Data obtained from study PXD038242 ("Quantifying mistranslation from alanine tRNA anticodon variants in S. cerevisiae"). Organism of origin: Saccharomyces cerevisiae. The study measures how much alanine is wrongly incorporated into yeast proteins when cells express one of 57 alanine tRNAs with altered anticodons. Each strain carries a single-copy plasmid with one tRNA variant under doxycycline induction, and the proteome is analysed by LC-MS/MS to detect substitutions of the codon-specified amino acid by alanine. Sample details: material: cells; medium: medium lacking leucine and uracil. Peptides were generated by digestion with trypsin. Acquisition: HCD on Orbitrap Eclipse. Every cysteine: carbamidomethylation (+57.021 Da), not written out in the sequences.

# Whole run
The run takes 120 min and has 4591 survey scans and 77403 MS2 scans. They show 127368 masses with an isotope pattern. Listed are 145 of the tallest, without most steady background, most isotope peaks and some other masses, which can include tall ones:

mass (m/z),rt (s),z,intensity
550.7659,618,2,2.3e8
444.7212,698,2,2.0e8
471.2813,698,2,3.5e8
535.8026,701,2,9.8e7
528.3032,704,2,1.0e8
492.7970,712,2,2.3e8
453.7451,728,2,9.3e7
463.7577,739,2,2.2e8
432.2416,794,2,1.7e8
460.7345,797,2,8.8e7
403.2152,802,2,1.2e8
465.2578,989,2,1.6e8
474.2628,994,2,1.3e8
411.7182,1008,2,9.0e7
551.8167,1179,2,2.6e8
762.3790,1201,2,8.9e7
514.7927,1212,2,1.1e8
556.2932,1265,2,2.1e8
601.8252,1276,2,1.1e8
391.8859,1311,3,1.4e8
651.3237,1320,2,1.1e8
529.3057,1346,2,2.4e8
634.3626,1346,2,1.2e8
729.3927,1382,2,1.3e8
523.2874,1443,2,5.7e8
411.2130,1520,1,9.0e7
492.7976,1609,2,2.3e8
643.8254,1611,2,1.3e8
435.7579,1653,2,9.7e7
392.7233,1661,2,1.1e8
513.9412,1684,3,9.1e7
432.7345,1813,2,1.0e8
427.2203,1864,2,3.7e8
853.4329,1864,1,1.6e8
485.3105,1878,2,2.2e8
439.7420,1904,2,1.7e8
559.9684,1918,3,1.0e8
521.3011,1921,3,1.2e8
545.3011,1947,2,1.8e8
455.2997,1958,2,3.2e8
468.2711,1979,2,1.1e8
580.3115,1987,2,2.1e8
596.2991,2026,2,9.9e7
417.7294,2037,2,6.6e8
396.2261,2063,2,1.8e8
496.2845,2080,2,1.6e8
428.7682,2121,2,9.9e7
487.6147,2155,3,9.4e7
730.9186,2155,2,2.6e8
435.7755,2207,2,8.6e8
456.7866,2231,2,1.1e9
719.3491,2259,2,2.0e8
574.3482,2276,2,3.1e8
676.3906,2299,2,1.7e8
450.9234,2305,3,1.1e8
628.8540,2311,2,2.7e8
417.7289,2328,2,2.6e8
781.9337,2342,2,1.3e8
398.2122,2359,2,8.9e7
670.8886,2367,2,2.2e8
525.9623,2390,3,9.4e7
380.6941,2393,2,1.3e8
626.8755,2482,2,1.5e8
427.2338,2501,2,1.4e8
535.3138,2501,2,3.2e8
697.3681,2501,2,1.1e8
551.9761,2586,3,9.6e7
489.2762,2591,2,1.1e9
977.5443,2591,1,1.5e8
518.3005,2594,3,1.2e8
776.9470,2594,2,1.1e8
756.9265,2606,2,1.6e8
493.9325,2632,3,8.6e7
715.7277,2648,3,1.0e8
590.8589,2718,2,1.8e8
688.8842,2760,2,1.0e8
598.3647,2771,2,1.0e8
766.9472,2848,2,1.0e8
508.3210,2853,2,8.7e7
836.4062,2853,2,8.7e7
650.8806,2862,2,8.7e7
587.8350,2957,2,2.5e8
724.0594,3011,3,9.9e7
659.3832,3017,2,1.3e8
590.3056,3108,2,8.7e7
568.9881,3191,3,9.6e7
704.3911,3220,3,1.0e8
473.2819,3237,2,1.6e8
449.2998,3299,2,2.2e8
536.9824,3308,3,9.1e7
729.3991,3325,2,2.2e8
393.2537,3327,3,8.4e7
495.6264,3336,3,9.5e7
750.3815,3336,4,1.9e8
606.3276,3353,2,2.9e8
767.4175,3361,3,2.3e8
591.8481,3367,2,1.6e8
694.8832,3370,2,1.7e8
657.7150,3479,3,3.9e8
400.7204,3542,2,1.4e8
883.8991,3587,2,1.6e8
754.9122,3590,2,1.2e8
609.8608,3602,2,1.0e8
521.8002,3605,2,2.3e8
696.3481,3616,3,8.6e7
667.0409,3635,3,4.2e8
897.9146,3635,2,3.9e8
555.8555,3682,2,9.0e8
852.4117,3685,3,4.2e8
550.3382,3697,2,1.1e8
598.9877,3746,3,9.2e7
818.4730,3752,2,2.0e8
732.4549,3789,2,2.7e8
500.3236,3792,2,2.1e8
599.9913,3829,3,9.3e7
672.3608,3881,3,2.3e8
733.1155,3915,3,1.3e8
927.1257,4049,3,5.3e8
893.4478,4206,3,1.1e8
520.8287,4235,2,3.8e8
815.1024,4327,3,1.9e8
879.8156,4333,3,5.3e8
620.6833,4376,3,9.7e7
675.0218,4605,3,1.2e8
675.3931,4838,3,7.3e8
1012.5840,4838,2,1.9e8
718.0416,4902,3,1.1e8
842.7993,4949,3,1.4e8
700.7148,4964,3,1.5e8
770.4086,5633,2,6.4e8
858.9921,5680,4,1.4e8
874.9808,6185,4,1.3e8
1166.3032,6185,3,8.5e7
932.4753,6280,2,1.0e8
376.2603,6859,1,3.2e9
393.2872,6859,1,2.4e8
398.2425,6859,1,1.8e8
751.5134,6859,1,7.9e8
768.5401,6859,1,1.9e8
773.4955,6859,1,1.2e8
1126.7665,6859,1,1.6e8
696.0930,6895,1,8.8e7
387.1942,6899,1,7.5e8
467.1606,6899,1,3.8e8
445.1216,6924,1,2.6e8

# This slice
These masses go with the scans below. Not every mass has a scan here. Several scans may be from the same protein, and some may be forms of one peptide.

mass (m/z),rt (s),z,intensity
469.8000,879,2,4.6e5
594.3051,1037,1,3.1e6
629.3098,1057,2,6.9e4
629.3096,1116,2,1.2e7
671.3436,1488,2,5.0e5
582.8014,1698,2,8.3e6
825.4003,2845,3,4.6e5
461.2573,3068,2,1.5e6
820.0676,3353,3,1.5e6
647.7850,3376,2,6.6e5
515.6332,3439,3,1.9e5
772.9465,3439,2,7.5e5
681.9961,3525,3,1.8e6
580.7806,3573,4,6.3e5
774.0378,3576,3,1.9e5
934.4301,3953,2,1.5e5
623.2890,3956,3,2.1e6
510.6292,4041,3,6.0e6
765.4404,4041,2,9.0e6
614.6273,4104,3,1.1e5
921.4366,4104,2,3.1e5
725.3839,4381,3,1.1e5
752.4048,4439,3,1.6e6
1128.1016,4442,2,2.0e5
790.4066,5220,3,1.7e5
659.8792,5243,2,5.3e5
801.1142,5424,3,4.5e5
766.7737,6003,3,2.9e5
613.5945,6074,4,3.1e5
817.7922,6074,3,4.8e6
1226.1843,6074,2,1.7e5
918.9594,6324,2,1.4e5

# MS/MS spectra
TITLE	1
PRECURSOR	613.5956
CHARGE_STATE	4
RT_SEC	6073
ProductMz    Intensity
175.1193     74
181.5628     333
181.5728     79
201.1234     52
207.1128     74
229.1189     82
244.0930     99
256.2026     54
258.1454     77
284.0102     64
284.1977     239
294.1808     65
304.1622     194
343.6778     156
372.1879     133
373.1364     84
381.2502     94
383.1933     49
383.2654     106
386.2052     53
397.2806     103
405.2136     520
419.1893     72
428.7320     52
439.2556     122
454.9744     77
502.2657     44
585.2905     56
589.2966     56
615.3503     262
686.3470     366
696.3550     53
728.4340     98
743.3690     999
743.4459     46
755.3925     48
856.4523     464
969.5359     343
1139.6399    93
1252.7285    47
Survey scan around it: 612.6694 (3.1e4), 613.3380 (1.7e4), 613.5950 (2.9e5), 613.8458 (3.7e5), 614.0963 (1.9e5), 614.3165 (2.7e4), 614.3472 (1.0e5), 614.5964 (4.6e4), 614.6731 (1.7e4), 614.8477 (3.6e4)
Proposed peptide: SFK(+42.01)PIIDQEVLK(+42.01)LLGPK(+42.01)DER
Confidence in the match: fairly high
Ions assigned: {"y1": 175.1193, "int ID-CO": 201.1234, "a2": 207.1128, "int ID": 229.1189, "int DQ": 244.0930, "int LK(+42.01)-CO": 256.2026, "int LK(+42.01)": 284.1977, "y2": 304.1622, "y5^2": 343.6778, "y6^2": 372.1879, "int DQE": 373.1364, "int K(+42.01)PI": 381.2502, "int PK(+42.01)D": 383.1933, "int VLK(+42.01)": 383.2654, "int LK(+42.01)L": 397.2806, "b3": 405.2136, "y3": 419.1893, "y7^2": 428.7320, "int PIID": 439.2556, "b4": 502.2657, "y4": 589.2966, "b5": 615.3503, "y5": 686.3470, "int PIIDQE": 696.3550, "b6": 728.4340, "y6": 743.3690, "y7": 856.4523, "y8": 969.5359, "y9": 1139.6399, "y10": 1252.7285}

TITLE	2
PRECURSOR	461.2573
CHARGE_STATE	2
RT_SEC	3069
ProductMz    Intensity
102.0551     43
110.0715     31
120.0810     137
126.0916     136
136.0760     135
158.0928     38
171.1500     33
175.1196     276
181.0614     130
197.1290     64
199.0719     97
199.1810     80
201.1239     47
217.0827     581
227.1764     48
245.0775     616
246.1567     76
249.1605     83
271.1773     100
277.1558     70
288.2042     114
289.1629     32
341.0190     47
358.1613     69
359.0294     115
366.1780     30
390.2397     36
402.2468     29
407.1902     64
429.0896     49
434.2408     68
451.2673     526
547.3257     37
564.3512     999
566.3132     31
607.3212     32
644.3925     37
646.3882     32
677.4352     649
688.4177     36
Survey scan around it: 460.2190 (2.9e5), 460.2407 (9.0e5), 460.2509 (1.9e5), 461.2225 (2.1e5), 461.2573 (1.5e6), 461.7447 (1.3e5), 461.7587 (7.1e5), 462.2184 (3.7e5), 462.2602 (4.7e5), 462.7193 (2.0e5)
Proposed peptide: DEILYLR
Confidence in the match: high
Ions assigned: {"E immonium": 102.0551, "Y immonium": 136.0760, "y1-NH3": 158.0928, "y1": 175.1196, "int IL-CO": 199.1810, "a2": 217.0827, "int IL": 227.1764, "b2": 245.0775, "int LY-CO": 249.1605, "y2-NH3": 271.1773, "int LY": 277.1558, "y2": 288.2042, "b3": 358.1613, "int ILY": 390.2397, "y3-NH3": 434.2408, "y3": 451.2673, "y4-NH3": 547.3257, "y4": 564.3512, "y5": 677.4352}

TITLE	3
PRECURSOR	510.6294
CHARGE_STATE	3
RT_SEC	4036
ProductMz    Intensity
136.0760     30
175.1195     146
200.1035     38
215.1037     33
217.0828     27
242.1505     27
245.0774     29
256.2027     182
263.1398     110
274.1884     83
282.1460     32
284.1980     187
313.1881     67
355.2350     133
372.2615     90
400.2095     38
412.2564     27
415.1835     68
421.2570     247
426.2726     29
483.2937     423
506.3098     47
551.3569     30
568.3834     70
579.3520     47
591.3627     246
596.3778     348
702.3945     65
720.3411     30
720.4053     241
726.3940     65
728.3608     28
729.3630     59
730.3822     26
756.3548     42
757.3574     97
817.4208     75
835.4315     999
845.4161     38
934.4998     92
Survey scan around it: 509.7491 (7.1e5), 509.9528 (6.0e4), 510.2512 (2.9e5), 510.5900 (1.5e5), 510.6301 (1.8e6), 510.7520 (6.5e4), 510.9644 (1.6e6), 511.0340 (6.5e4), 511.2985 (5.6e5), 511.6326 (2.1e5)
Proposed peptide: K(+42.01)IAQLVDEK(+42.01)FVR
Confidence in the match: fairly high
Ions assigned: {"y1": 175.1195, "int AQ": 200.1035, "int VD": 215.1037, "int DE-CO": 217.0828, "b4^2": 242.1505, "int DE": 245.0774, "a2": 256.2027, "y2": 274.1884, "b2": 284.1980, "int IAQ": 313.1881, "b3": 355.2350, "int AQLV": 412.2564, "int DEK(+42.01)": 415.1835, "y3": 421.2570, "int IAQL": 426.2726, "b4": 483.2937, "a5": 568.3834, "b5-NH3": 579.3520, "y4": 591.3627, "b5": 596.3778, "y5-H2O": 702.3945, "y5": 720.4053, "y6-H2O": 817.4208, "y6": 835.4315, "y7": 934.4998}

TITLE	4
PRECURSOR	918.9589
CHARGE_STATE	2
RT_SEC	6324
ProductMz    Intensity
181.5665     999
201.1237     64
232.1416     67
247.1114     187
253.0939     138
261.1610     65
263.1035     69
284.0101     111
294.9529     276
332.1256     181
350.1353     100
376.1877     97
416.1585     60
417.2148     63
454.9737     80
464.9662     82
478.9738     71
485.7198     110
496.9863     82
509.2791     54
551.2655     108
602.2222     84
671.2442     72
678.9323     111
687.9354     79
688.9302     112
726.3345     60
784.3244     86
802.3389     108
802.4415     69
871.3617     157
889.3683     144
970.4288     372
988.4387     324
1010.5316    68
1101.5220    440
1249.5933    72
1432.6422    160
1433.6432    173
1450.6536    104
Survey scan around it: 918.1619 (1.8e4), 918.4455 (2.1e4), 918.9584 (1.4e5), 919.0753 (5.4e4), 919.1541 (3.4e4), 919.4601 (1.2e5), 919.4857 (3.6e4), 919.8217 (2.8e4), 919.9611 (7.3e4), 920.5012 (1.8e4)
Proposed peptide: DHYGESISVLFDSLAAL
Confidence in the match: high
Ions assigned: {"int SI": 201.1237, "b2": 253.0939, "int LF": 261.1610, "int FD": 263.1035, "int YGE-H2O": 332.1256, "int YGE": 350.1353, "int LFD": 376.1877, "b3": 416.1585, "b9-H2O^2": 485.7198, "b10^2": 551.2655, "b5": 602.2222, "b6-H2O": 671.2442, "b7-H2O": 784.3244, "b7": 802.3389, "b8-H2O": 871.3617, "b8": 889.3683, "b9-H2O": 970.4288, "b9": 988.4387, "b10": 1101.5220, "b13-H2O": 1432.6422, "b13-H2O iso1": 1433.6432, "b13": 1450.6536}

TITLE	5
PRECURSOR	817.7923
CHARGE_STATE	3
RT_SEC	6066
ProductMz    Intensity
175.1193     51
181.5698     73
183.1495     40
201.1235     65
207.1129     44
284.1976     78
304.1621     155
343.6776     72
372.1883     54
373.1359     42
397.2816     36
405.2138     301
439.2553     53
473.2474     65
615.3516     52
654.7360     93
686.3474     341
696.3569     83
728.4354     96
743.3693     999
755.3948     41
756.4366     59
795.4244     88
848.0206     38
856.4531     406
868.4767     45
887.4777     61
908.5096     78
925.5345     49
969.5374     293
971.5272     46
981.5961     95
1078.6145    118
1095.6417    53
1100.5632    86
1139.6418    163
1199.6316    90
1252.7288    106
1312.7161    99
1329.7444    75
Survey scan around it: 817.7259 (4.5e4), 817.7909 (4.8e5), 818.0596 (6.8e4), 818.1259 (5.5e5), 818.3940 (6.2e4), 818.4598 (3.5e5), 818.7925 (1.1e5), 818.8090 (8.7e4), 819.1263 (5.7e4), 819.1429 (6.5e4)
Same neutral mass as scan 1, in a different charge state and at about the same time. Shared peaks include scan 1's y5, y5^2, y6, y6^2, y7, y8, y9 and y10.
Proposed peptide: SFK(+42.01)PIIDQEVLK(+42.01)LLGPK(+42.01)DER
Confidence in the match: fairly high
Ions assigned: {"y1": 175.1193, "a2": 207.1129, "int LK(+42.01)": 284.1976, "y2": 304.1621, "y5^2": 343.6776, "y6^2": 372.1883, "int DQE": 373.1359, "int LK(+42.01)L": 397.2816, "b3": 405.2138, "int PIID": 439.2553, "b5": 615.3516, "y5": 686.3474, "int PIIDQE": 696.3569, "b6": 728.4354, "y6": 743.3693, "y7": 856.4531, "y8": 969.5374, "b8": 971.5272, "b9": 1100.5632, "y9": 1139.6418, "b10": 1199.6316, "y10": 1252.7288, "b11": 1312.7161}

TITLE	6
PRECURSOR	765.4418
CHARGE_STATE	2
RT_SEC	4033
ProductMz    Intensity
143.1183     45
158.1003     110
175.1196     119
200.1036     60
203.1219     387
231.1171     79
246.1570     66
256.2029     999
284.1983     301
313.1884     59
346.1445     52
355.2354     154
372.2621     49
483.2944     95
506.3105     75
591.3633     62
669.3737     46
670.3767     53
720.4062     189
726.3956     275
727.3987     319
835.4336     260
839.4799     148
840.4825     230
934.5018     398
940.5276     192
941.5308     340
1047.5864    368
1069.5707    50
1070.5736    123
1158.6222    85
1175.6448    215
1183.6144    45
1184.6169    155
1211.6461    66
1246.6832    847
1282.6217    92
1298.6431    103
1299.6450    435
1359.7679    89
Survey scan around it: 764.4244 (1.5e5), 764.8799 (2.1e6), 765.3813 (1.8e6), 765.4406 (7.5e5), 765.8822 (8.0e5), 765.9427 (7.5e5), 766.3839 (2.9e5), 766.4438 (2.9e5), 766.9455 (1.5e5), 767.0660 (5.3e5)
The same neutral mass as scan 3, in a different charge state and at about the same time. Shared peaks include scan 3's b2, b3, b4, y1, y4, y5, y6 and y7.
Proposed peptide: K(+42.01)IAQLVDEK(+42.01)FVR
Confidence in the match: fairly high
Ions assigned: {"a1": 143.1183, "y1": 175.1196, "int AQ": 200.1036, "a2": 256.2029, "b2": 284.1983, "int IAQ": 313.1884, "b3": 355.2354, "b4": 483.2944, "y4": 591.3633, "b11-H2O^2": 669.3737, "y5": 720.4062, "y6": 835.4336, "y7": 934.5018, "y8": 1047.5864, "y9-NH3": 1158.6222, "y9": 1175.6448, "y10": 1246.6832, "y11": 1359.7679}

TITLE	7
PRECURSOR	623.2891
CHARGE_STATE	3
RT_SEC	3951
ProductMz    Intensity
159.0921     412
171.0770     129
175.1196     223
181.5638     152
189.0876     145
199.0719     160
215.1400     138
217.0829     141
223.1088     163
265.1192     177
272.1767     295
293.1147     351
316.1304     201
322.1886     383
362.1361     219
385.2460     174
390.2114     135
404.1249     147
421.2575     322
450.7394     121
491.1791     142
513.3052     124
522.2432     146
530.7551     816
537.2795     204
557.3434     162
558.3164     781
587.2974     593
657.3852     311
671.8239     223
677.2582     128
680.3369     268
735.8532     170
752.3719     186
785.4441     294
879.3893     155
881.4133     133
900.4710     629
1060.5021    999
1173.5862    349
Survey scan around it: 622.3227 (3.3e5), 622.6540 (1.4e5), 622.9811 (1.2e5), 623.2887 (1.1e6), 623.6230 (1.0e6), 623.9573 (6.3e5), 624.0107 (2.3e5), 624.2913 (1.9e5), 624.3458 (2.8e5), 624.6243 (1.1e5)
Proposed peptide: ESYEWLCDQVHVFR
Confidence in the match: high
Ions assigned: {"W immonium": 159.0921, "y1": 175.1196, "a2": 189.0876, "b2-H2O": 199.0719, "b2": 217.0829, "int YE-CO": 265.1192, "int YE": 293.1147, "int EW": 316.1304, "y2": 322.1886, "b3-H2O": 362.1361, "int CDQ": 404.1249, "y3": 421.2575, "y7^2": 450.7394, "b4-H2O": 491.1791, "y8-NH3^2": 522.2432, "y8^2": 530.7551, "y4": 558.3164, "y9^2": 587.2974, "y5": 657.3852, "y10-NH3^2": 671.8239, "b5-H2O": 677.2582, "y10^2": 680.3369, "y11-H2O^2": 735.8532, "y6": 785.4441, "y7": 900.4710, "y8": 1060.5021, "y9": 1173.5862}

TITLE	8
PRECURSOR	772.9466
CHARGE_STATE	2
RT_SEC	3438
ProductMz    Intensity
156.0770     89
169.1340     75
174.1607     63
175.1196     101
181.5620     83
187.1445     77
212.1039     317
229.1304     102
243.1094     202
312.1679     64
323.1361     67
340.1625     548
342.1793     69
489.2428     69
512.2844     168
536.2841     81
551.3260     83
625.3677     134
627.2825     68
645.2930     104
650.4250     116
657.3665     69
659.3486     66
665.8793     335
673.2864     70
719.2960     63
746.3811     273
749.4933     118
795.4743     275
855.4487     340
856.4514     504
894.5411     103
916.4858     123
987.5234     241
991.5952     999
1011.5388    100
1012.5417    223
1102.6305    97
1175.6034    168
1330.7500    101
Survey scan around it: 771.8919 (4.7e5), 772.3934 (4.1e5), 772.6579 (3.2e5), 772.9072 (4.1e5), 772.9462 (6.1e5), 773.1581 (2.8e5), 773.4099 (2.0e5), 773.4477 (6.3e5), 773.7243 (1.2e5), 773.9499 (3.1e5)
Proposed peptide: LTPNQPVGLIK(+42.01)VSH
Confidence in the match: high
Ions assigned: {"y1": 156.0770, "a2": 187.1445, "int PN": 212.1039, "y2": 243.1094, "int PNQ": 340.1625, "y3": 342.1793, "y4": 512.2844, "b5-H2O": 536.2841, "y10-H2O^2": 551.3260, "y5": 625.3677, "int PVGLIK(+42.01)": 650.4250, "y12-NH3^2": 657.3665, "y12^2": 665.8793, "y7": 795.4743, "y8": 894.5411, "y9": 991.5952, "y10-NH3": 1102.6305, "y12": 1330.7500}

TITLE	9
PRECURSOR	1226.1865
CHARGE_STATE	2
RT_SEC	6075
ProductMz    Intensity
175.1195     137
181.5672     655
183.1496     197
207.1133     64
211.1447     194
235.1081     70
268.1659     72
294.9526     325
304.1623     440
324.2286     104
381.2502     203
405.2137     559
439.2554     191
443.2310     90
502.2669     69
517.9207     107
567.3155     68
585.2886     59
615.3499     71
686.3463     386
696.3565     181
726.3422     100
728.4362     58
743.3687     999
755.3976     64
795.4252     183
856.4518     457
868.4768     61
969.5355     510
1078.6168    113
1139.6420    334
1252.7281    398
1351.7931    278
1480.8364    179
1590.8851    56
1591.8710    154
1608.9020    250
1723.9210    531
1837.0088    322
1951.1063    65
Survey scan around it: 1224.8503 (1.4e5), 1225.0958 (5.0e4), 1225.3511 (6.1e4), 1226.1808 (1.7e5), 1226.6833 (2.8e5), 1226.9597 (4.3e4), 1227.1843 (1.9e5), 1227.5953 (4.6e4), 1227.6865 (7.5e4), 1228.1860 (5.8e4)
The same neutral mass as scan 5, in a different charge state and at about the same time. Recurring here: scan 5's y1, y2, y5, y6, y7, y8, y9 and y10.
Proposed peptide: SFK(+42.01)PIIDQEVLK(+42.01)LLGPK(+42.01)DER
Confidence in the match: fairly high
Ions assigned: {"y1": 175.1195, "int PI-CO": 183.1496, "a2": 207.1133, "int PI": 211.1447, "b2": 235.1081, "int K(+42.01)P": 268.1659, "y2": 304.1623, "int PII": 324.2286, "int K(+42.01)PI": 381.2502, "b3": 405.2137, "int PIID": 439.2554, "b4": 502.2669, "int PIIDQ": 567.3155, "b5": 615.3499, "y5": 686.3463, "int PIIDQE": 696.3565, "y6-NH3": 726.3422, "b6": 728.4362, "y6": 743.3687, "y7": 856.4518, "y8": 969.5355, "y9": 1139.6420, "y10": 1252.7281, "y11": 1351.7931, "y12": 1480.8364, "y13-H2O": 1590.8851, "y13-NH3": 1591.8710, "y13": 1608.9020, "y14": 1723.9210, "y15": 1837.0088}

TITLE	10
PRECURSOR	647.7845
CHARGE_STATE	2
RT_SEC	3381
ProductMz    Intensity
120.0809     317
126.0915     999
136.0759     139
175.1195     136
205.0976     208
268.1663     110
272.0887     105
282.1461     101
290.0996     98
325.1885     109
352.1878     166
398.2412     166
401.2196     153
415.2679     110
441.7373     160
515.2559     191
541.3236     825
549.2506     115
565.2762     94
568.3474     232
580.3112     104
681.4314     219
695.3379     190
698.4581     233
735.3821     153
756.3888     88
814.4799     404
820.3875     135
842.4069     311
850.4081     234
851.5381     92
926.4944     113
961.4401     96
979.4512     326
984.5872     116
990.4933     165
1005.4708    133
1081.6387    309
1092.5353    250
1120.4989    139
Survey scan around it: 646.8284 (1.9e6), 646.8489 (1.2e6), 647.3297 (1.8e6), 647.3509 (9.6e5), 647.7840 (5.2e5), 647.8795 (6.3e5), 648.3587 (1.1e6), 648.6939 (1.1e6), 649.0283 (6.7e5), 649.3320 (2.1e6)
Proposed peptide: SSDYFDELYR
Confidence in the match: high
Ions assigned: {"F immonium": 120.0809, "Y immonium": 136.0759, "y1": 175.1195, "b3-H2O": 272.0887, "b3": 290.0996, "y4": 580.3112, "y5": 695.3379, "y6": 842.4069, "y7": 1005.4708, "y8": 1120.4989}

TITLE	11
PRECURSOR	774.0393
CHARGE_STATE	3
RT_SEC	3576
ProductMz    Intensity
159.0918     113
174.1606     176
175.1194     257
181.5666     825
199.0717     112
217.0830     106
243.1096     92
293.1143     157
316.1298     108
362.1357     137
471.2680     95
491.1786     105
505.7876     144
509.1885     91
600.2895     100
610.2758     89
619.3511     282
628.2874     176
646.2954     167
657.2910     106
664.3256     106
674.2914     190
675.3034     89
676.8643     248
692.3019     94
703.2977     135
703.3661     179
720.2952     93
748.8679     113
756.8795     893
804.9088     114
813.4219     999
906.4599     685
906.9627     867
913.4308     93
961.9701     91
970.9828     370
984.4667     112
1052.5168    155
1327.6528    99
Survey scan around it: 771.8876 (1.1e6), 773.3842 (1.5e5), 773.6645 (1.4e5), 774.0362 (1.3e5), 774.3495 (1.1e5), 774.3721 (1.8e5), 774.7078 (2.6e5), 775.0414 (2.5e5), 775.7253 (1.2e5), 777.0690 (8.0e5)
Against scan 7, this peptide measures about 452.25 Da heavier. Shared peaks include scan 7's b2 and y1. Shifted by that mass, divided by the ion's charge: scan 7's y7^2 to 676.8643 (y11^2 here), y8^2 to 756.8795 (y12^2 here), y9^2 to 813.4219 (y13^2 here), y10^2 to 906.4599 (y14^2 here).
Proposed peptide: ESYEWLCDQVHVFRPAQR
Confidence in the match: high
Ions assigned: {"W immonium": 159.0918, "y1": 175.1194, "b2-H2O": 199.0717, "b2": 217.0830, "int YE": 293.1143, "int EW": 316.1298, "b3-H2O": 362.1357, "y4": 471.2680, "b4-H2O": 491.1786, "y8^2": 505.7876, "b4": 509.1885, "y10^2": 619.3511, "y11^2": 676.8643, "y12^2": 756.8795, "y13-NH3^2": 804.9088, "y13^2": 813.4219, "y14^2": 906.4599, "y14^2 iso1": 906.9627, "y15-H2O^2": 961.9701, "y15^2": 970.9828, "y16^2": 1052.5168}

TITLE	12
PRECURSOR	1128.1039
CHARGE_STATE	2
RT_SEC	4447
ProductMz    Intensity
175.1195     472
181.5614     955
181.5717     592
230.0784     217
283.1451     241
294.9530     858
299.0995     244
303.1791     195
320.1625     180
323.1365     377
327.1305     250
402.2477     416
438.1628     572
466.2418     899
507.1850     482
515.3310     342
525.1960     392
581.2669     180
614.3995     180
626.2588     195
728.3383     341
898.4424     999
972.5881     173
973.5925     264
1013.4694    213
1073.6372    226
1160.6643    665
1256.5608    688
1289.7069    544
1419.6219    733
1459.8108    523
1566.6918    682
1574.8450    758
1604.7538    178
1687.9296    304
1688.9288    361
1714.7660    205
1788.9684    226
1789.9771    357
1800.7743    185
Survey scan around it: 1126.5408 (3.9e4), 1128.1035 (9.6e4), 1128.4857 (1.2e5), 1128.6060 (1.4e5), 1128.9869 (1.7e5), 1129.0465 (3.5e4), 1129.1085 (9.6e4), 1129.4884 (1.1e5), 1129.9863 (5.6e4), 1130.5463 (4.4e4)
Proposed peptide: VGYFTLDK(+42.01)ESTTSK(+42.01)VILNR
Confidence in the match: fairly high
Ions assigned: {"y1": 175.1195, "b3": 320.1625, "y3": 402.2477, "y4": 515.3310, "y5": 614.3995, "y8": 972.5881, "y9": 1073.6372, "y10": 1160.6643, "y11": 1289.7069, "y12": 1459.8108, "y13": 1574.8450, "y14": 1687.9296, "y14 iso1": 1688.9288, "y15": 1788.9684, "y15 iso1": 1789.9771}

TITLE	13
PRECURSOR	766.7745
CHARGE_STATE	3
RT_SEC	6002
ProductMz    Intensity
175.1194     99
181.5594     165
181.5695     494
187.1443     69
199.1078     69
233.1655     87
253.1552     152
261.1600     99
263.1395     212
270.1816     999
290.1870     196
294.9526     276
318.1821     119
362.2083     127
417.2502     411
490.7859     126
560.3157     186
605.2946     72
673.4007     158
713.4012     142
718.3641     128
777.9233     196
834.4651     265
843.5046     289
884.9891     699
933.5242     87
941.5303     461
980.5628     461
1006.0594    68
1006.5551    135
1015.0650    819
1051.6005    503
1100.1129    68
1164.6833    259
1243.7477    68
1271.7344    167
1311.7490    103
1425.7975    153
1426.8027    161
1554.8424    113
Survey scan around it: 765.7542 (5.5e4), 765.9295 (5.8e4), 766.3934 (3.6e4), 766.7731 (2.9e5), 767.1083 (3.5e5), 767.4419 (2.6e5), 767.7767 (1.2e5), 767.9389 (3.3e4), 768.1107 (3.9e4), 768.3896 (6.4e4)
Proposed peptide: VK(+42.01)FITLENFLAHK(+42.01)ITNVAR
Confidence in the match: fairly high
Ions assigned: {"y1": 175.1194, "int FI-CO": 233.1655, "b2-NH3": 253.1552, "int FI": 261.1600, "b2": 270.1816, "int K(+42.01)F-CO": 290.1870, "int K(+42.01)F": 318.1821, "int FIT": 362.2083, "b3": 417.2502, "y8^2": 490.7859, "y5": 560.3157, "y6": 673.4007, "y12^2": 713.4012, "y13^2": 777.9233, "y14^2": 834.4651, "y7": 843.5046, "y15^2": 884.9891, "y16^2": 941.5303, "y8": 980.5628, "y17-H2O^2": 1006.0594, "y17-NH3^2": 1006.5551, "y17^2": 1015.0650, "y9": 1051.6005, "y18^2": 1100.1129, "y10": 1164.6833, "y11": 1311.7490, "y12": 1425.7975, "y12 iso1": 1426.8027, "y13": 1554.8424}

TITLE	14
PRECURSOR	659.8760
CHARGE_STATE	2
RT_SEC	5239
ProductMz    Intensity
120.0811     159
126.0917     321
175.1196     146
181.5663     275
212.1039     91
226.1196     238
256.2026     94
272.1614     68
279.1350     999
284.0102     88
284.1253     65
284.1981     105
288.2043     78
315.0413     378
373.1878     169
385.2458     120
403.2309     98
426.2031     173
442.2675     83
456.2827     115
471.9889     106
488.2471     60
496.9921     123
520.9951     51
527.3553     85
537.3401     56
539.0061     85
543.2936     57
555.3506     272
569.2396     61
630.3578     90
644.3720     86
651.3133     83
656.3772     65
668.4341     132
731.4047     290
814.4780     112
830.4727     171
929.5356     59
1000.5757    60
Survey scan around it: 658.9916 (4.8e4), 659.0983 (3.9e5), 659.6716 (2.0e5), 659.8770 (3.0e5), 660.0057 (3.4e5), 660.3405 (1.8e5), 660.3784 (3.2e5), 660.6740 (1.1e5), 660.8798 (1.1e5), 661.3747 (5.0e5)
Proposed peptide: K(+42.01)ITAVIPQFPY
Confidence in the match: high
Ions assigned: {"F immonium": 120.0811, "K(ac)-NH3 immonium": 126.0917, "a2": 256.2026, "int TAV": 272.1614, "y2": 279.1350, "b2": 284.1981, "int PQF": 373.1878, "b3": 385.2458, "y3": 426.2031, "b4": 456.2827, "a5": 527.3553, "b5-H2O": 537.3401, "b5": 555.3506, "y5": 651.3133, "b6": 668.4341}

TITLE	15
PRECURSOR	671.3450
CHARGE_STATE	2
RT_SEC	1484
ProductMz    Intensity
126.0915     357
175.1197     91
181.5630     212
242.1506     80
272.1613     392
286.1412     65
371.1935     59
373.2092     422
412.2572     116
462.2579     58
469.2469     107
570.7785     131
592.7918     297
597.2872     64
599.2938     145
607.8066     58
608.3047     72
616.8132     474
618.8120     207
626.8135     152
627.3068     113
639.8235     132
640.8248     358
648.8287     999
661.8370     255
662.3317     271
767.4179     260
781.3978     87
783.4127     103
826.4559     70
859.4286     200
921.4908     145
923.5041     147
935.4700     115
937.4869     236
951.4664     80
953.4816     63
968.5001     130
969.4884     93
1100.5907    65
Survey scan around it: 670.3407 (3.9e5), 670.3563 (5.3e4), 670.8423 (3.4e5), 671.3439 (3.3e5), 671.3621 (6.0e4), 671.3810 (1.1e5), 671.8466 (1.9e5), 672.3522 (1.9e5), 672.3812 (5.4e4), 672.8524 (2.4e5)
Proposed peptide: unassigned

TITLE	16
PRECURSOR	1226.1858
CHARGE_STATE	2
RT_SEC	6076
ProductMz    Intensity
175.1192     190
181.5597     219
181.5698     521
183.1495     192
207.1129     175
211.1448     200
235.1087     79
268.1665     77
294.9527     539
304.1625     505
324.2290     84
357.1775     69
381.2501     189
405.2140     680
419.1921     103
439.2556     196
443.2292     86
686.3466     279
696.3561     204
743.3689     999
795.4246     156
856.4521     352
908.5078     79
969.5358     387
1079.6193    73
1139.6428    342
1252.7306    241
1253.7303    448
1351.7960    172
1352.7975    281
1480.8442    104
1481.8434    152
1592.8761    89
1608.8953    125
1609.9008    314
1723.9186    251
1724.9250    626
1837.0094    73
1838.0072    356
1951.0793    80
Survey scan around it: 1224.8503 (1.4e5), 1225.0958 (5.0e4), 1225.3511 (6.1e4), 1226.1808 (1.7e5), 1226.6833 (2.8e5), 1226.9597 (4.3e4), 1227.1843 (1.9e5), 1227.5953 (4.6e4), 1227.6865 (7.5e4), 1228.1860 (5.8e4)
The same precursor as scan 9 and at about the same time. The peaks in common include scan 9's y8, y9, y10, y11, y12, y13, y14 and y15.
Proposed peptide: SFK(+42.01)PIIDQEVLK(+42.01)LLGPK(+42.01)DER
Confidence in the match: fairly high
Ions assigned: {"y1": 175.1192, "int PI-CO": 183.1495, "a2": 207.1129, "int PI": 211.1448, "b2": 235.1087, "int K(+42.01)P": 268.1665, "y2": 304.1625, "int PII": 324.2290, "int IDQ": 357.1775, "int K(+42.01)PI": 381.2501, "b3": 405.2140, "y3": 419.1921, "int PIID": 439.2556, "y5": 686.3466, "int PIIDQE": 696.3561, "y6": 743.3689, "y7": 856.4521, "y8": 969.5358, "y9": 1139.6428, "y10": 1252.7306, "y11": 1351.7960, "y11 iso1": 1352.7975, "y12": 1480.8442, "y12 iso1": 1481.8434, "y13": 1608.8953, "y14": 1723.9186, "y15": 1837.0094}

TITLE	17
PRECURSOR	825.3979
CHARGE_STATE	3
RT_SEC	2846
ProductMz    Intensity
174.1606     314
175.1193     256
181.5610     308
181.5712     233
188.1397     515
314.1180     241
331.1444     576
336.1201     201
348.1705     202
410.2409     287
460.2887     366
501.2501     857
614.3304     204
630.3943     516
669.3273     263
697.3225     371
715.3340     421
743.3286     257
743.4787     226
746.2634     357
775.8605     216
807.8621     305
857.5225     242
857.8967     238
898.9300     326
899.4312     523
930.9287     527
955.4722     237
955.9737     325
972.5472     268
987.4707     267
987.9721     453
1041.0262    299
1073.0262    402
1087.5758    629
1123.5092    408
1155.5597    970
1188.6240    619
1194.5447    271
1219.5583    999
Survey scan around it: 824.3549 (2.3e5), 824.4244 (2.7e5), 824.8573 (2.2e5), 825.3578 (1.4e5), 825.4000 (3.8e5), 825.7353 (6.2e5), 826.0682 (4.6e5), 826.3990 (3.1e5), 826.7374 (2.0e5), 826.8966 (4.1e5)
Proposed peptide: K(+42.01)CK(+42.01)IFVGNSHPELGNM(+15.99)VCQR
Confidence in the match: low
Ions assigned: {"y1": 175.1193, "b2-NH3": 314.1180, "b2": 331.1444, "b3": 501.2501, "b4": 614.3304, "y14-CH4SO^2": 775.8605, "y14^2": 807.8621, "y16-CH4SO^2": 898.9300, "y16-CH4SO^2 iso1": 899.4312, "y16^2": 930.9287, "y17-CH4SO^2": 955.4722, "y17-CH4SO^2 iso1": 955.9737, "y17^2": 987.4707, "y17^2 iso1": 987.9721, "y10-CH4SO": 1155.5597, "y10": 1219.5583}

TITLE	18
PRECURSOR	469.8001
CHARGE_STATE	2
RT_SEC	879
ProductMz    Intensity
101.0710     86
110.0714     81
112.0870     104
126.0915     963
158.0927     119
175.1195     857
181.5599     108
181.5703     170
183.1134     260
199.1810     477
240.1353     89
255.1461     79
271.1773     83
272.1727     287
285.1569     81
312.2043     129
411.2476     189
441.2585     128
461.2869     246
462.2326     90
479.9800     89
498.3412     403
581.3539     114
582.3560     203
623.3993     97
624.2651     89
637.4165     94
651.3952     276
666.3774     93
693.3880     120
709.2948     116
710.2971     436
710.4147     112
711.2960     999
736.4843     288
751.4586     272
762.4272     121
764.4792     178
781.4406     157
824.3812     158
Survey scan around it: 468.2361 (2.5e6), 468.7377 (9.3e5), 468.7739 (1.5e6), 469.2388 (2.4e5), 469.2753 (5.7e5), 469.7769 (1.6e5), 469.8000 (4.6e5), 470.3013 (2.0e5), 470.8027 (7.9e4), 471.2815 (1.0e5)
Proposed peptide: K(+42.01)NRPIIR
Confidence in the match: high
Ions assigned: {"R-NH3 immonium": 112.0870, "K(ac)-NH3 immonium": 126.0915, "y1-NH3": 158.0927, "y1": 175.1195, "y2-NH3": 271.1773, "b2": 285.1569, "b3": 441.2585, "p-NH3^2": 461.2869, "y4": 498.3412, "a5": 623.3993, "y5-NH3": 637.4165, "b5": 651.3952, "a6": 736.4843, "y6-NH3": 751.4586, "b6": 764.4792}

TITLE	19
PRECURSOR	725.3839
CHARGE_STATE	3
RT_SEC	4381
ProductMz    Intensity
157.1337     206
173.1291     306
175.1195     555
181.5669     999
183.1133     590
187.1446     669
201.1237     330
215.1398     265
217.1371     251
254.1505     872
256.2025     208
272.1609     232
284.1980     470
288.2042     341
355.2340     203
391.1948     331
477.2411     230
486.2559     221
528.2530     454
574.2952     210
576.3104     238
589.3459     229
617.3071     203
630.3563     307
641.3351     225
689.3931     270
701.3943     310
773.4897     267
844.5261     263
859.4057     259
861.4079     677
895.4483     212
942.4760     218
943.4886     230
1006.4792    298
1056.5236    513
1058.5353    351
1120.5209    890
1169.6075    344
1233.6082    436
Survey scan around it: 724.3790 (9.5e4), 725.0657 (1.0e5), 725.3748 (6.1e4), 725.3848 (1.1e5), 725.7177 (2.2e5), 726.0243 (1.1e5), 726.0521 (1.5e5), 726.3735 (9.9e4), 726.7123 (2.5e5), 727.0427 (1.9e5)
Proposed peptide: VTALADSLK(+42.01)INFAM(+15.99)IHTDR
Confidence in the match: high
Ions assigned: {"a2": 173.1291, "y1": 175.1195, "b2-H2O": 183.1133, "b2": 201.1237, "b3-H2O": 254.1505, "int LK(+42.01)-CO": 256.2025, "b3": 272.1609, "int LK(+42.01)": 284.1980, "y3": 391.1948, "int DSLK(+42.01)": 486.2559, "y4": 528.2530, "y10^2": 617.3071, "y5": 641.3351, "y7": 859.4057, "y15^2": 895.4483, "y8-CH4SO": 942.4760, "y8": 1006.4792, "y9-CH4SO": 1056.5236, "y9": 1120.5209, "y10-CH4SO": 1169.6075, "y10": 1233.6082}

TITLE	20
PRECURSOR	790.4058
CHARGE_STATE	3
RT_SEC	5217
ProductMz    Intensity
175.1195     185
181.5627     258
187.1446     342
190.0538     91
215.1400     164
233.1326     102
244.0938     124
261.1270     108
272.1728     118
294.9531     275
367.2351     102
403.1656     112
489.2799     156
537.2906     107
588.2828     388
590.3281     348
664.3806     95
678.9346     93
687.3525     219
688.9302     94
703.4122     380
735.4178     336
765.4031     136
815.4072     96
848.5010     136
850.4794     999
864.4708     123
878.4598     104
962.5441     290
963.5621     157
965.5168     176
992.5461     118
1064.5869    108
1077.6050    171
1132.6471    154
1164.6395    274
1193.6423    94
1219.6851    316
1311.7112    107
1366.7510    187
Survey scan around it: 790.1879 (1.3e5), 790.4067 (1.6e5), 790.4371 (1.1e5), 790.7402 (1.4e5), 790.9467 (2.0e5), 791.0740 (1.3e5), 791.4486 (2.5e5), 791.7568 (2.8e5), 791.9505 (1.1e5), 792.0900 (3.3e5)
Proposed peptide: M(+15.99)LNNVVQDQFSNIFLTNISR
Confidence in the match: high
Ions assigned: {"y1": 175.1195, "int LT-CO": 187.1446, "int LT": 215.1400, "a2": 233.1326, "int QD": 244.0938, "b2": 261.1270, "y4": 489.2799, "b5": 588.2828, "y5": 590.3281, "b6": 687.3525, "y6": 703.4122, "b7": 815.4072, "y7": 850.4794, "y8": 963.5621, "y9": 1077.6050, "y10": 1164.6395, "y11": 1311.7112}

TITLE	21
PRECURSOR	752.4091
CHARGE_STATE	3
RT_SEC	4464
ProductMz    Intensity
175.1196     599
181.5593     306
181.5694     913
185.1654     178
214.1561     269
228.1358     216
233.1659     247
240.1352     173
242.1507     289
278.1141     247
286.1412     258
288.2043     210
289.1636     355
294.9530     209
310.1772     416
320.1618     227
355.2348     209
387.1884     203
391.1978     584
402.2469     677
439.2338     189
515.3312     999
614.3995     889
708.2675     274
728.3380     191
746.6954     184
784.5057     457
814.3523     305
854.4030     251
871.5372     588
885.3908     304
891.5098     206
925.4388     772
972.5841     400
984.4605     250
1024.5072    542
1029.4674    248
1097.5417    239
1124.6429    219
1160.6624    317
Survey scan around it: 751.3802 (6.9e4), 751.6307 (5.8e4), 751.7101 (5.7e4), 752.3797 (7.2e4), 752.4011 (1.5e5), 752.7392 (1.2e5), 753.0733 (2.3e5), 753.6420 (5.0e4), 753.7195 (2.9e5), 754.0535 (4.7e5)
Same neutral mass as scan 12, in a different charge state and at about the same time. Recurring here: scan 12's b3, y1, y3, y4, y5, y8 and y10.
Proposed peptide: VGYFTLDK(+42.01)ESTTSK(+42.01)VILNR
Confidence in the match: fairly high
Ions assigned: {"y1": 175.1196, "y2": 289.1636, "b3": 320.1618, "int K(+42.01)ES": 387.1884, "y3": 402.2469, "y4": 515.3312, "y5": 614.3995, "y6": 784.5057, "y7": 871.5372, "y8": 972.5841, "y10": 1160.6624}

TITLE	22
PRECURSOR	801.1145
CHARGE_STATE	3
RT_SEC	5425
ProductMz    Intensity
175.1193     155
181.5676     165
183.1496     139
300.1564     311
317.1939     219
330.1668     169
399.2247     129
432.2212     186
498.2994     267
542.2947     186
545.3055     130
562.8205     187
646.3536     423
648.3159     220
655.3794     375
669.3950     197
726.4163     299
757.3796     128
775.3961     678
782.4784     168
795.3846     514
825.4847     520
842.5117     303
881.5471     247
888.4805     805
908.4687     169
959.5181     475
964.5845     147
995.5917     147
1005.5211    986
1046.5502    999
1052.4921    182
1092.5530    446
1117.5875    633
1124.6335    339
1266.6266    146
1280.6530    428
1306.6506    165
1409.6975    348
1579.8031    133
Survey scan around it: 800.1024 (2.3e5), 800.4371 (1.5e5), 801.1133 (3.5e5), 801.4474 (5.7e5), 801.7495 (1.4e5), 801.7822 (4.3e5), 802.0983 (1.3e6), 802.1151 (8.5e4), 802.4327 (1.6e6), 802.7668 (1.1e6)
Proposed peptide: IAGSK(+42.01)K(+42.01)LVTIDVSPIFAECIR
Confidence in the match: medium
Ions assigned: {"y1": 175.1193, "int TID": 330.1668, "y5": 648.3159, "b6": 669.3950, "b7": 782.4784, "y6": 795.3846, "b8": 881.5471, "y7": 908.4687, "b9-H2O": 964.5845, "y8": 1005.5211, "y9": 1092.5530, "y11": 1306.6506}

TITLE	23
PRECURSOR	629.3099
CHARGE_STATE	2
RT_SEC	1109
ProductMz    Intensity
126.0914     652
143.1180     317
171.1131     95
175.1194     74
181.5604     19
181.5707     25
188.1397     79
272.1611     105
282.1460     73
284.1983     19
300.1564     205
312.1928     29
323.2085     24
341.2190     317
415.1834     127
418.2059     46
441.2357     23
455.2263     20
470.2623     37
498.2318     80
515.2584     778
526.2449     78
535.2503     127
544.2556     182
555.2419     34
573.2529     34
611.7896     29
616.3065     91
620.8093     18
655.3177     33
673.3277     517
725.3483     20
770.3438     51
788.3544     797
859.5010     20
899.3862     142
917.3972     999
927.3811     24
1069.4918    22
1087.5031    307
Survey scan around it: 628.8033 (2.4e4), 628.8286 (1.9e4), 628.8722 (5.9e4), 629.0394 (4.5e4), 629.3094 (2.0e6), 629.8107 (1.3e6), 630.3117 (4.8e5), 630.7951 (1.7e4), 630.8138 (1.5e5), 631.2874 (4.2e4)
Proposed peptide: GIK(+42.01)EDGTPGGER
Confidence in the match: high
Ions assigned: {"K(ac)-NH3 immonium": 126.0914, "a2": 143.1180, "b2": 171.1131, "y1": 175.1194, "int K(+42.01)E-CO": 272.1611, "int K(+42.01)E-H2O": 282.1460, "int IK(+42.01)": 284.1983, "int K(+42.01)E": 300.1564, "b3-H2O": 323.2085, "b3": 341.2190, "int K(+42.01)ED": 415.1834, "y4": 418.2059, "b4": 470.2623, "y5-NH3": 498.2318, "y5": 515.2584, "y10-H2O^2": 535.2503, "y10^2": 544.2556, "y6": 616.3065, "y7-H2O": 655.3177, "y7": 673.3277, "b7-H2O": 725.3483, "y8-H2O": 770.3438, "y8": 788.3544, "y9-H2O": 899.3862, "y9": 917.3972, "y10-H2O": 1069.4918, "y10": 1087.5031}

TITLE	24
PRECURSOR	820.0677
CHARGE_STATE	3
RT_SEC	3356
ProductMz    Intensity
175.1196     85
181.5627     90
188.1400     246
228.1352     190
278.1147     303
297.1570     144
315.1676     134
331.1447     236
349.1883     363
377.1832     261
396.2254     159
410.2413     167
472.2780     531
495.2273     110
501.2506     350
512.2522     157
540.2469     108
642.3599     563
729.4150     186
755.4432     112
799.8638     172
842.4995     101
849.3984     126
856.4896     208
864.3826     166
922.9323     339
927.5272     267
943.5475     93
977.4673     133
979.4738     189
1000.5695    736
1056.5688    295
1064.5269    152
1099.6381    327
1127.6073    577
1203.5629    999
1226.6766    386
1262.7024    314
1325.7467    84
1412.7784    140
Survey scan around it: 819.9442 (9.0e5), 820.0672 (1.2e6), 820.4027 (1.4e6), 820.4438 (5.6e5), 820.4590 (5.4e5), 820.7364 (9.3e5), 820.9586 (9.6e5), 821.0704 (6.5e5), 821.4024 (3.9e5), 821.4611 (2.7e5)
Proposed peptide: K(+42.01)CK(+42.01)IFVGNSHPELGNMVCQR
Confidence in the match: low
Ions assigned: {"y1": 175.1196, "b2": 331.1447, "b3": 501.2506, "y14^2": 799.8638, "y15^2": 849.3984, "y7": 864.3826, "y16^2": 922.9323, "y8": 977.4673, "y17^2": 979.4738, "y18^2": 1064.5269, "y10": 1203.5629}

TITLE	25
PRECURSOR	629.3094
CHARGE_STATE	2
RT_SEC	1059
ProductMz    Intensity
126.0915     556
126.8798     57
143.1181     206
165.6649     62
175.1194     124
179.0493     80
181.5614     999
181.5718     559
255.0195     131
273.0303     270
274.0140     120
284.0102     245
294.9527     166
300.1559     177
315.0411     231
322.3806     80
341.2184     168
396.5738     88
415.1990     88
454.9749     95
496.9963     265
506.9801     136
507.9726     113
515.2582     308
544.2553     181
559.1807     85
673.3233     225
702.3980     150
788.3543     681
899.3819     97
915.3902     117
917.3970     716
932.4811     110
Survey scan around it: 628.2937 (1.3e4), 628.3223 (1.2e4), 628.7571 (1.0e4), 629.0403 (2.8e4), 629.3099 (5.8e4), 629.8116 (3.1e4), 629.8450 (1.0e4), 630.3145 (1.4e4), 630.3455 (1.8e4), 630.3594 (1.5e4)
The same precursor as scan 23. Recurring here: that scan's b3, y1, y5, y7, y8, y9 and y10^2.
Proposed peptide: GIK(+42.01)EDGTPGGER
Confidence in the match: high
Ions assigned: {"K(ac)-NH3 immonium": 126.0915, "a2": 143.1181, "y1": 175.1194, "b3": 341.2184, "y5": 515.2582, "y10^2": 544.2553, "y7": 673.3233, "y8": 788.3543, "y9-H2O": 899.3819, "y9": 917.3970}

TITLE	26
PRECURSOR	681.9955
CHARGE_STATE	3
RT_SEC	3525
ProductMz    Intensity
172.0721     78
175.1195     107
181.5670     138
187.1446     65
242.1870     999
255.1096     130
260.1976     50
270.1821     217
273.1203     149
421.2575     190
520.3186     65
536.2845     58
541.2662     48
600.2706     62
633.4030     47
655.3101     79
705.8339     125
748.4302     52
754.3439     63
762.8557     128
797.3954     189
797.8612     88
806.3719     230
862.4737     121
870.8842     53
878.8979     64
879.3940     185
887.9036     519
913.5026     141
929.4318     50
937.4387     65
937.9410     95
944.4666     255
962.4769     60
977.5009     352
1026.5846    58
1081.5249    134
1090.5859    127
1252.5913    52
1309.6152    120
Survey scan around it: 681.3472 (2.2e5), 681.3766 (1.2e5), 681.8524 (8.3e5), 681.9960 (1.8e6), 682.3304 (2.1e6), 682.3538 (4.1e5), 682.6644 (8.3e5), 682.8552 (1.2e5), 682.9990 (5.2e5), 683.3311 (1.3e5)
Proposed peptide: K(+42.01)VYSNTGGNHFNFDFVR
Confidence in the match: high
Ions assigned: {"int GN": 172.0721, "y1": 175.1195, "a2": 242.1870, "int NTG-H2O": 255.1096, "b2": 270.1821, "int NTG": 273.1203, "y3": 421.2575, "y4": 536.2845, "y8^2": 541.2662, "y11^2": 655.3101, "y12^2": 705.8339, "y13-NH3^2": 754.3439, "y13^2": 762.8557, "y6": 797.3954, "y14-NH3^2": 797.8612, "y14^2": 806.3719, "y15-H2O^2": 878.8979, "y15-NH3^2": 879.3940, "y15^2": 887.9036, "y16^2": 937.4387, "y16^2 iso1": 937.9410, "y7": 944.4666, "y8": 1081.5249, "y10": 1252.5913, "y11": 1309.6152}

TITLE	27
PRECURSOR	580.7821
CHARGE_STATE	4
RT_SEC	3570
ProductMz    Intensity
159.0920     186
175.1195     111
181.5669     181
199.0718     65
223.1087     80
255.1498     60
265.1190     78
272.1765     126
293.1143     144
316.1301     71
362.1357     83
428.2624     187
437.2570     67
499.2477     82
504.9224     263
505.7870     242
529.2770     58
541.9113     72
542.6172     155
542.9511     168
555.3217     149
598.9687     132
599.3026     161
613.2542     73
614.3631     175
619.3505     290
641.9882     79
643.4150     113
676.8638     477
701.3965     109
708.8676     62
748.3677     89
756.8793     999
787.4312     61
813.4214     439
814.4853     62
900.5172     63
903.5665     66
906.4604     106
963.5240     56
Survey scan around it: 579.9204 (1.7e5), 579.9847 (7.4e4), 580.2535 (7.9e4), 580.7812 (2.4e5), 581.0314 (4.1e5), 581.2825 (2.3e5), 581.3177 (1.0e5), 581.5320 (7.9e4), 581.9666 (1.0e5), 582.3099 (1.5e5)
Same neutral mass as scan 11, in a different charge state and at about the same time. The peaks in common include that scan's y1, y8^2, y10^2, y11^2, y12^2, y13^2 and y14^2.
Proposed peptide: ESYEWLCDQVHVFRPAQR
Confidence in the match: high
Ions assigned: {"W immonium": 159.0920, "y1": 175.1195, "b2-H2O": 199.0718, "int YE-CO": 265.1190, "int YE": 293.1143, "int EW": 316.1301, "b3-H2O": 362.1357, "y7^2": 437.2570, "y12^3": 504.9224, "y8^2": 505.7870, "y13^3": 542.6172, "y13^3 iso1": 542.9511, "y9^2": 555.3217, "y10^2": 619.3505, "y11^2": 676.8638, "y12-NH3^2": 748.3677, "y12^2": 756.8793, "y13^2": 813.4214, "y14^2": 906.4604}

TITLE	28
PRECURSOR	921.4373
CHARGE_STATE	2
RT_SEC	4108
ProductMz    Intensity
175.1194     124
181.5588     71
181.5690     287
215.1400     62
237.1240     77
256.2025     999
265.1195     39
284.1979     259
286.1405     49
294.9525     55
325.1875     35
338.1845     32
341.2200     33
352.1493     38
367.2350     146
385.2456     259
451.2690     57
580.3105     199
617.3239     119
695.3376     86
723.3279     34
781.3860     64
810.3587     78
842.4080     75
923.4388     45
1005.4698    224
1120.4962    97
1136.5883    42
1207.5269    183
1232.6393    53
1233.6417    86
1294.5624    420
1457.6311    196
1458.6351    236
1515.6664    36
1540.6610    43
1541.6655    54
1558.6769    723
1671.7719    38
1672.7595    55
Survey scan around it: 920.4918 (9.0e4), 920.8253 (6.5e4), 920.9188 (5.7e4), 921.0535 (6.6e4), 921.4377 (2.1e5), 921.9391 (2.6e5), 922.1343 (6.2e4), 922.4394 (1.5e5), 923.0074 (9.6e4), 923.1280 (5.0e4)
Relative to scan 10, the neutral mass is about 547.31 Da heavier. Recurring here: scan 10's y1, y4, y5, y6, y7 and y8.
Proposed peptide: K(+42.01)ITYSSDYFDELYR
Confidence in the match: high
Ions assigned: {"y1": 175.1194, "int IT": 215.1400, "int TY-CO": 237.1240, "a2": 256.2025, "int TY": 265.1195, "b2": 284.1979, "y2": 338.1845, "int TYS": 352.1493, "b3-H2O": 367.2350, "b3": 385.2456, "y3": 451.2690, "y4": 580.3105, "y5": 695.3376, "y6": 842.4080, "y7": 1005.4698, "y8": 1120.4962, "y9": 1207.5269, "y10": 1294.5624, "y11": 1457.6311, "y11 iso1": 1458.6351, "y12-H2O": 1540.6610, "y12-H2O iso1": 1541.6655, "y12": 1558.6769, "y13": 1671.7719}

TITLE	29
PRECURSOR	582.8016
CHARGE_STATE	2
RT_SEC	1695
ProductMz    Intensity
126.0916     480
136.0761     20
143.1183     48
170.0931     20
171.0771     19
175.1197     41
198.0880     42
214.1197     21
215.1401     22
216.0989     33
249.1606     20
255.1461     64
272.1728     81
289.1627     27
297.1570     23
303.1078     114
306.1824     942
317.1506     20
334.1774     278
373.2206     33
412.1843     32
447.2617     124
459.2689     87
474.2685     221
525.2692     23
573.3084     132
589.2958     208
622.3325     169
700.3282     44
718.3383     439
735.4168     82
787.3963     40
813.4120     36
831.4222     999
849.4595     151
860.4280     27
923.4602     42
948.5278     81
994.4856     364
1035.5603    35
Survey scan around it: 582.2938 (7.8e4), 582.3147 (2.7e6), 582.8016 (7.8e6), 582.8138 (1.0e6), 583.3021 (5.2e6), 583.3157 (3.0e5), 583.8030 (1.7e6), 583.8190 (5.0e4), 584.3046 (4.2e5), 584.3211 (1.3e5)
Proposed peptide: K(+42.01)YLEDTTPR
Confidence in the match: high
Ions assigned: {"K(ac)-NH3 immonium": 126.0916, "Y immonium": 136.0761, "a1": 143.1183, "y1": 175.1197, "y2-NH3": 255.1461, "y2": 272.1728, "a2": 306.1824, "b2-NH3": 317.1506, "b2": 334.1774, "y3": 373.2206, "b3": 447.2617, "y4": 474.2685, "y5": 589.2958, "y6-H2O": 700.3282, "y6": 718.3383, "y7-H2O": 813.4120, "y7": 831.4222, "y8": 994.4856}

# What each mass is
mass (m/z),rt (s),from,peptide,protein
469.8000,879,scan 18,K(+42.01)NRPIIR,PRS1
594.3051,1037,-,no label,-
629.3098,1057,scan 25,GIK(+42.01)EDGTPGGER,GLN4
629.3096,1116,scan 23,GIK(+42.01)EDGTPGGER,GLN4
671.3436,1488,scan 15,no label,-
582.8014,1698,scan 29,K(+42.01)YLEDTTPR,GLN4
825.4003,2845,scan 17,K(+42.01)CK(+42.01)IFVGNSHPELGNM(+15.99)VCQR (only a guess),"PRS1, if the peptide is right"
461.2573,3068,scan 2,DEILYLR,UTP22
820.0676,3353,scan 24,K(+42.01)CK(+42.01)IFVGNSHPELGNMVCQR (only a guess),"PRS1, if the peptide is right"
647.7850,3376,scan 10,SSDYFDELYR,GLN4
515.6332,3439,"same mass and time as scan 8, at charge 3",LTPNQPVGLIK(+42.01)VSH,GLN4
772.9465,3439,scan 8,LTPNQPVGLIK(+42.01)VSH,GLN4
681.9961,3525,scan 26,K(+42.01)VYSNTGGNHFNFDFVR,UTP22
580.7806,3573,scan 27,ESYEWLCDQVHVFRPAQR,GLN4
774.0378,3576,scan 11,ESYEWLCDQVHVFRPAQR,GLN4
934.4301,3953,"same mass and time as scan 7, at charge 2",ESYEWLCDQVHVFR,GLN4
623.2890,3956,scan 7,ESYEWLCDQVHVFR,GLN4
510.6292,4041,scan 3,K(+42.01)IAQLVDEK(+42.01)FVR,GLN4
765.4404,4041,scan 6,K(+42.01)IAQLVDEK(+42.01)FVR,GLN4
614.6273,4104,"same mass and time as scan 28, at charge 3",K(+42.01)ITYSSDYFDELYR,GLN4
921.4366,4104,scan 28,K(+42.01)ITYSSDYFDELYR,GLN4
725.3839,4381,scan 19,VTALADSLK(+42.01)INFAM(+15.99)IHTDR,PRS1
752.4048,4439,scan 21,VGYFTLDK(+42.01)ESTTSK(+42.01)VILNR,GLN4
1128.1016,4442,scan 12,VGYFTLDK(+42.01)ESTTSK(+42.01)VILNR,GLN4
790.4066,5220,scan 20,M(+15.99)LNNVVQDQFSNIFLTNISR,UTP22
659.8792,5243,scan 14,K(+42.01)ITAVIPQFPY,PRS1
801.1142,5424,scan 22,IAGSK(+42.01)K(+42.01)LVTIDVSPIFAECIR (uncertain),"PRS1, if the peptide is right"
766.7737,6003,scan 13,VK(+42.01)FITLENFLAHK(+42.01)ITNVAR,UTP22
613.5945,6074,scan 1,SFK(+42.01)PIIDQEVLK(+42.01)LLGPK(+42.01)DER,GLN4
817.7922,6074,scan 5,SFK(+42.01)PIIDQEVLK(+42.01)LLGPK(+42.01)DER,GLN4
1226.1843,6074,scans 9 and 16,SFK(+42.01)PIIDQEVLK(+42.01)LLGPK(+42.01)DER,GLN4
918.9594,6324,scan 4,DHYGESISVLFDSLAAL,PRS1

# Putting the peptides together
- Scans 1, 3, 5, 6, 7, 8, 9, 10, 11, 12, 16, 21, 23, 25, 27, 28 and 29: 10 peptides of Glutamine--tRNA ligase (GLN4, P13188). These scans cover residues 165-184, 319-332, 358-369, 467-484, 500-511, 561-569, 633-646 and 781-799 of its 809 residues.
- Scans 2, 13, 20 and 26: 4 peptides of U3 small nucleolar RNA-associated protein 22 (UTP22, P53254). These scans cover residues 498-517, 553-571, 598-614 and 859-865 of its 1237 residues.
- Scans 4, 14, 18 and 19: 4 peptides of Ribose-phosphate pyrophosphokinase 1 (PRS1, P32895). These scans cover residues 84-94, 178-196, 222-228 and 411-427 of its 427 residues. Scans 17, 22 and 24 may belong here too.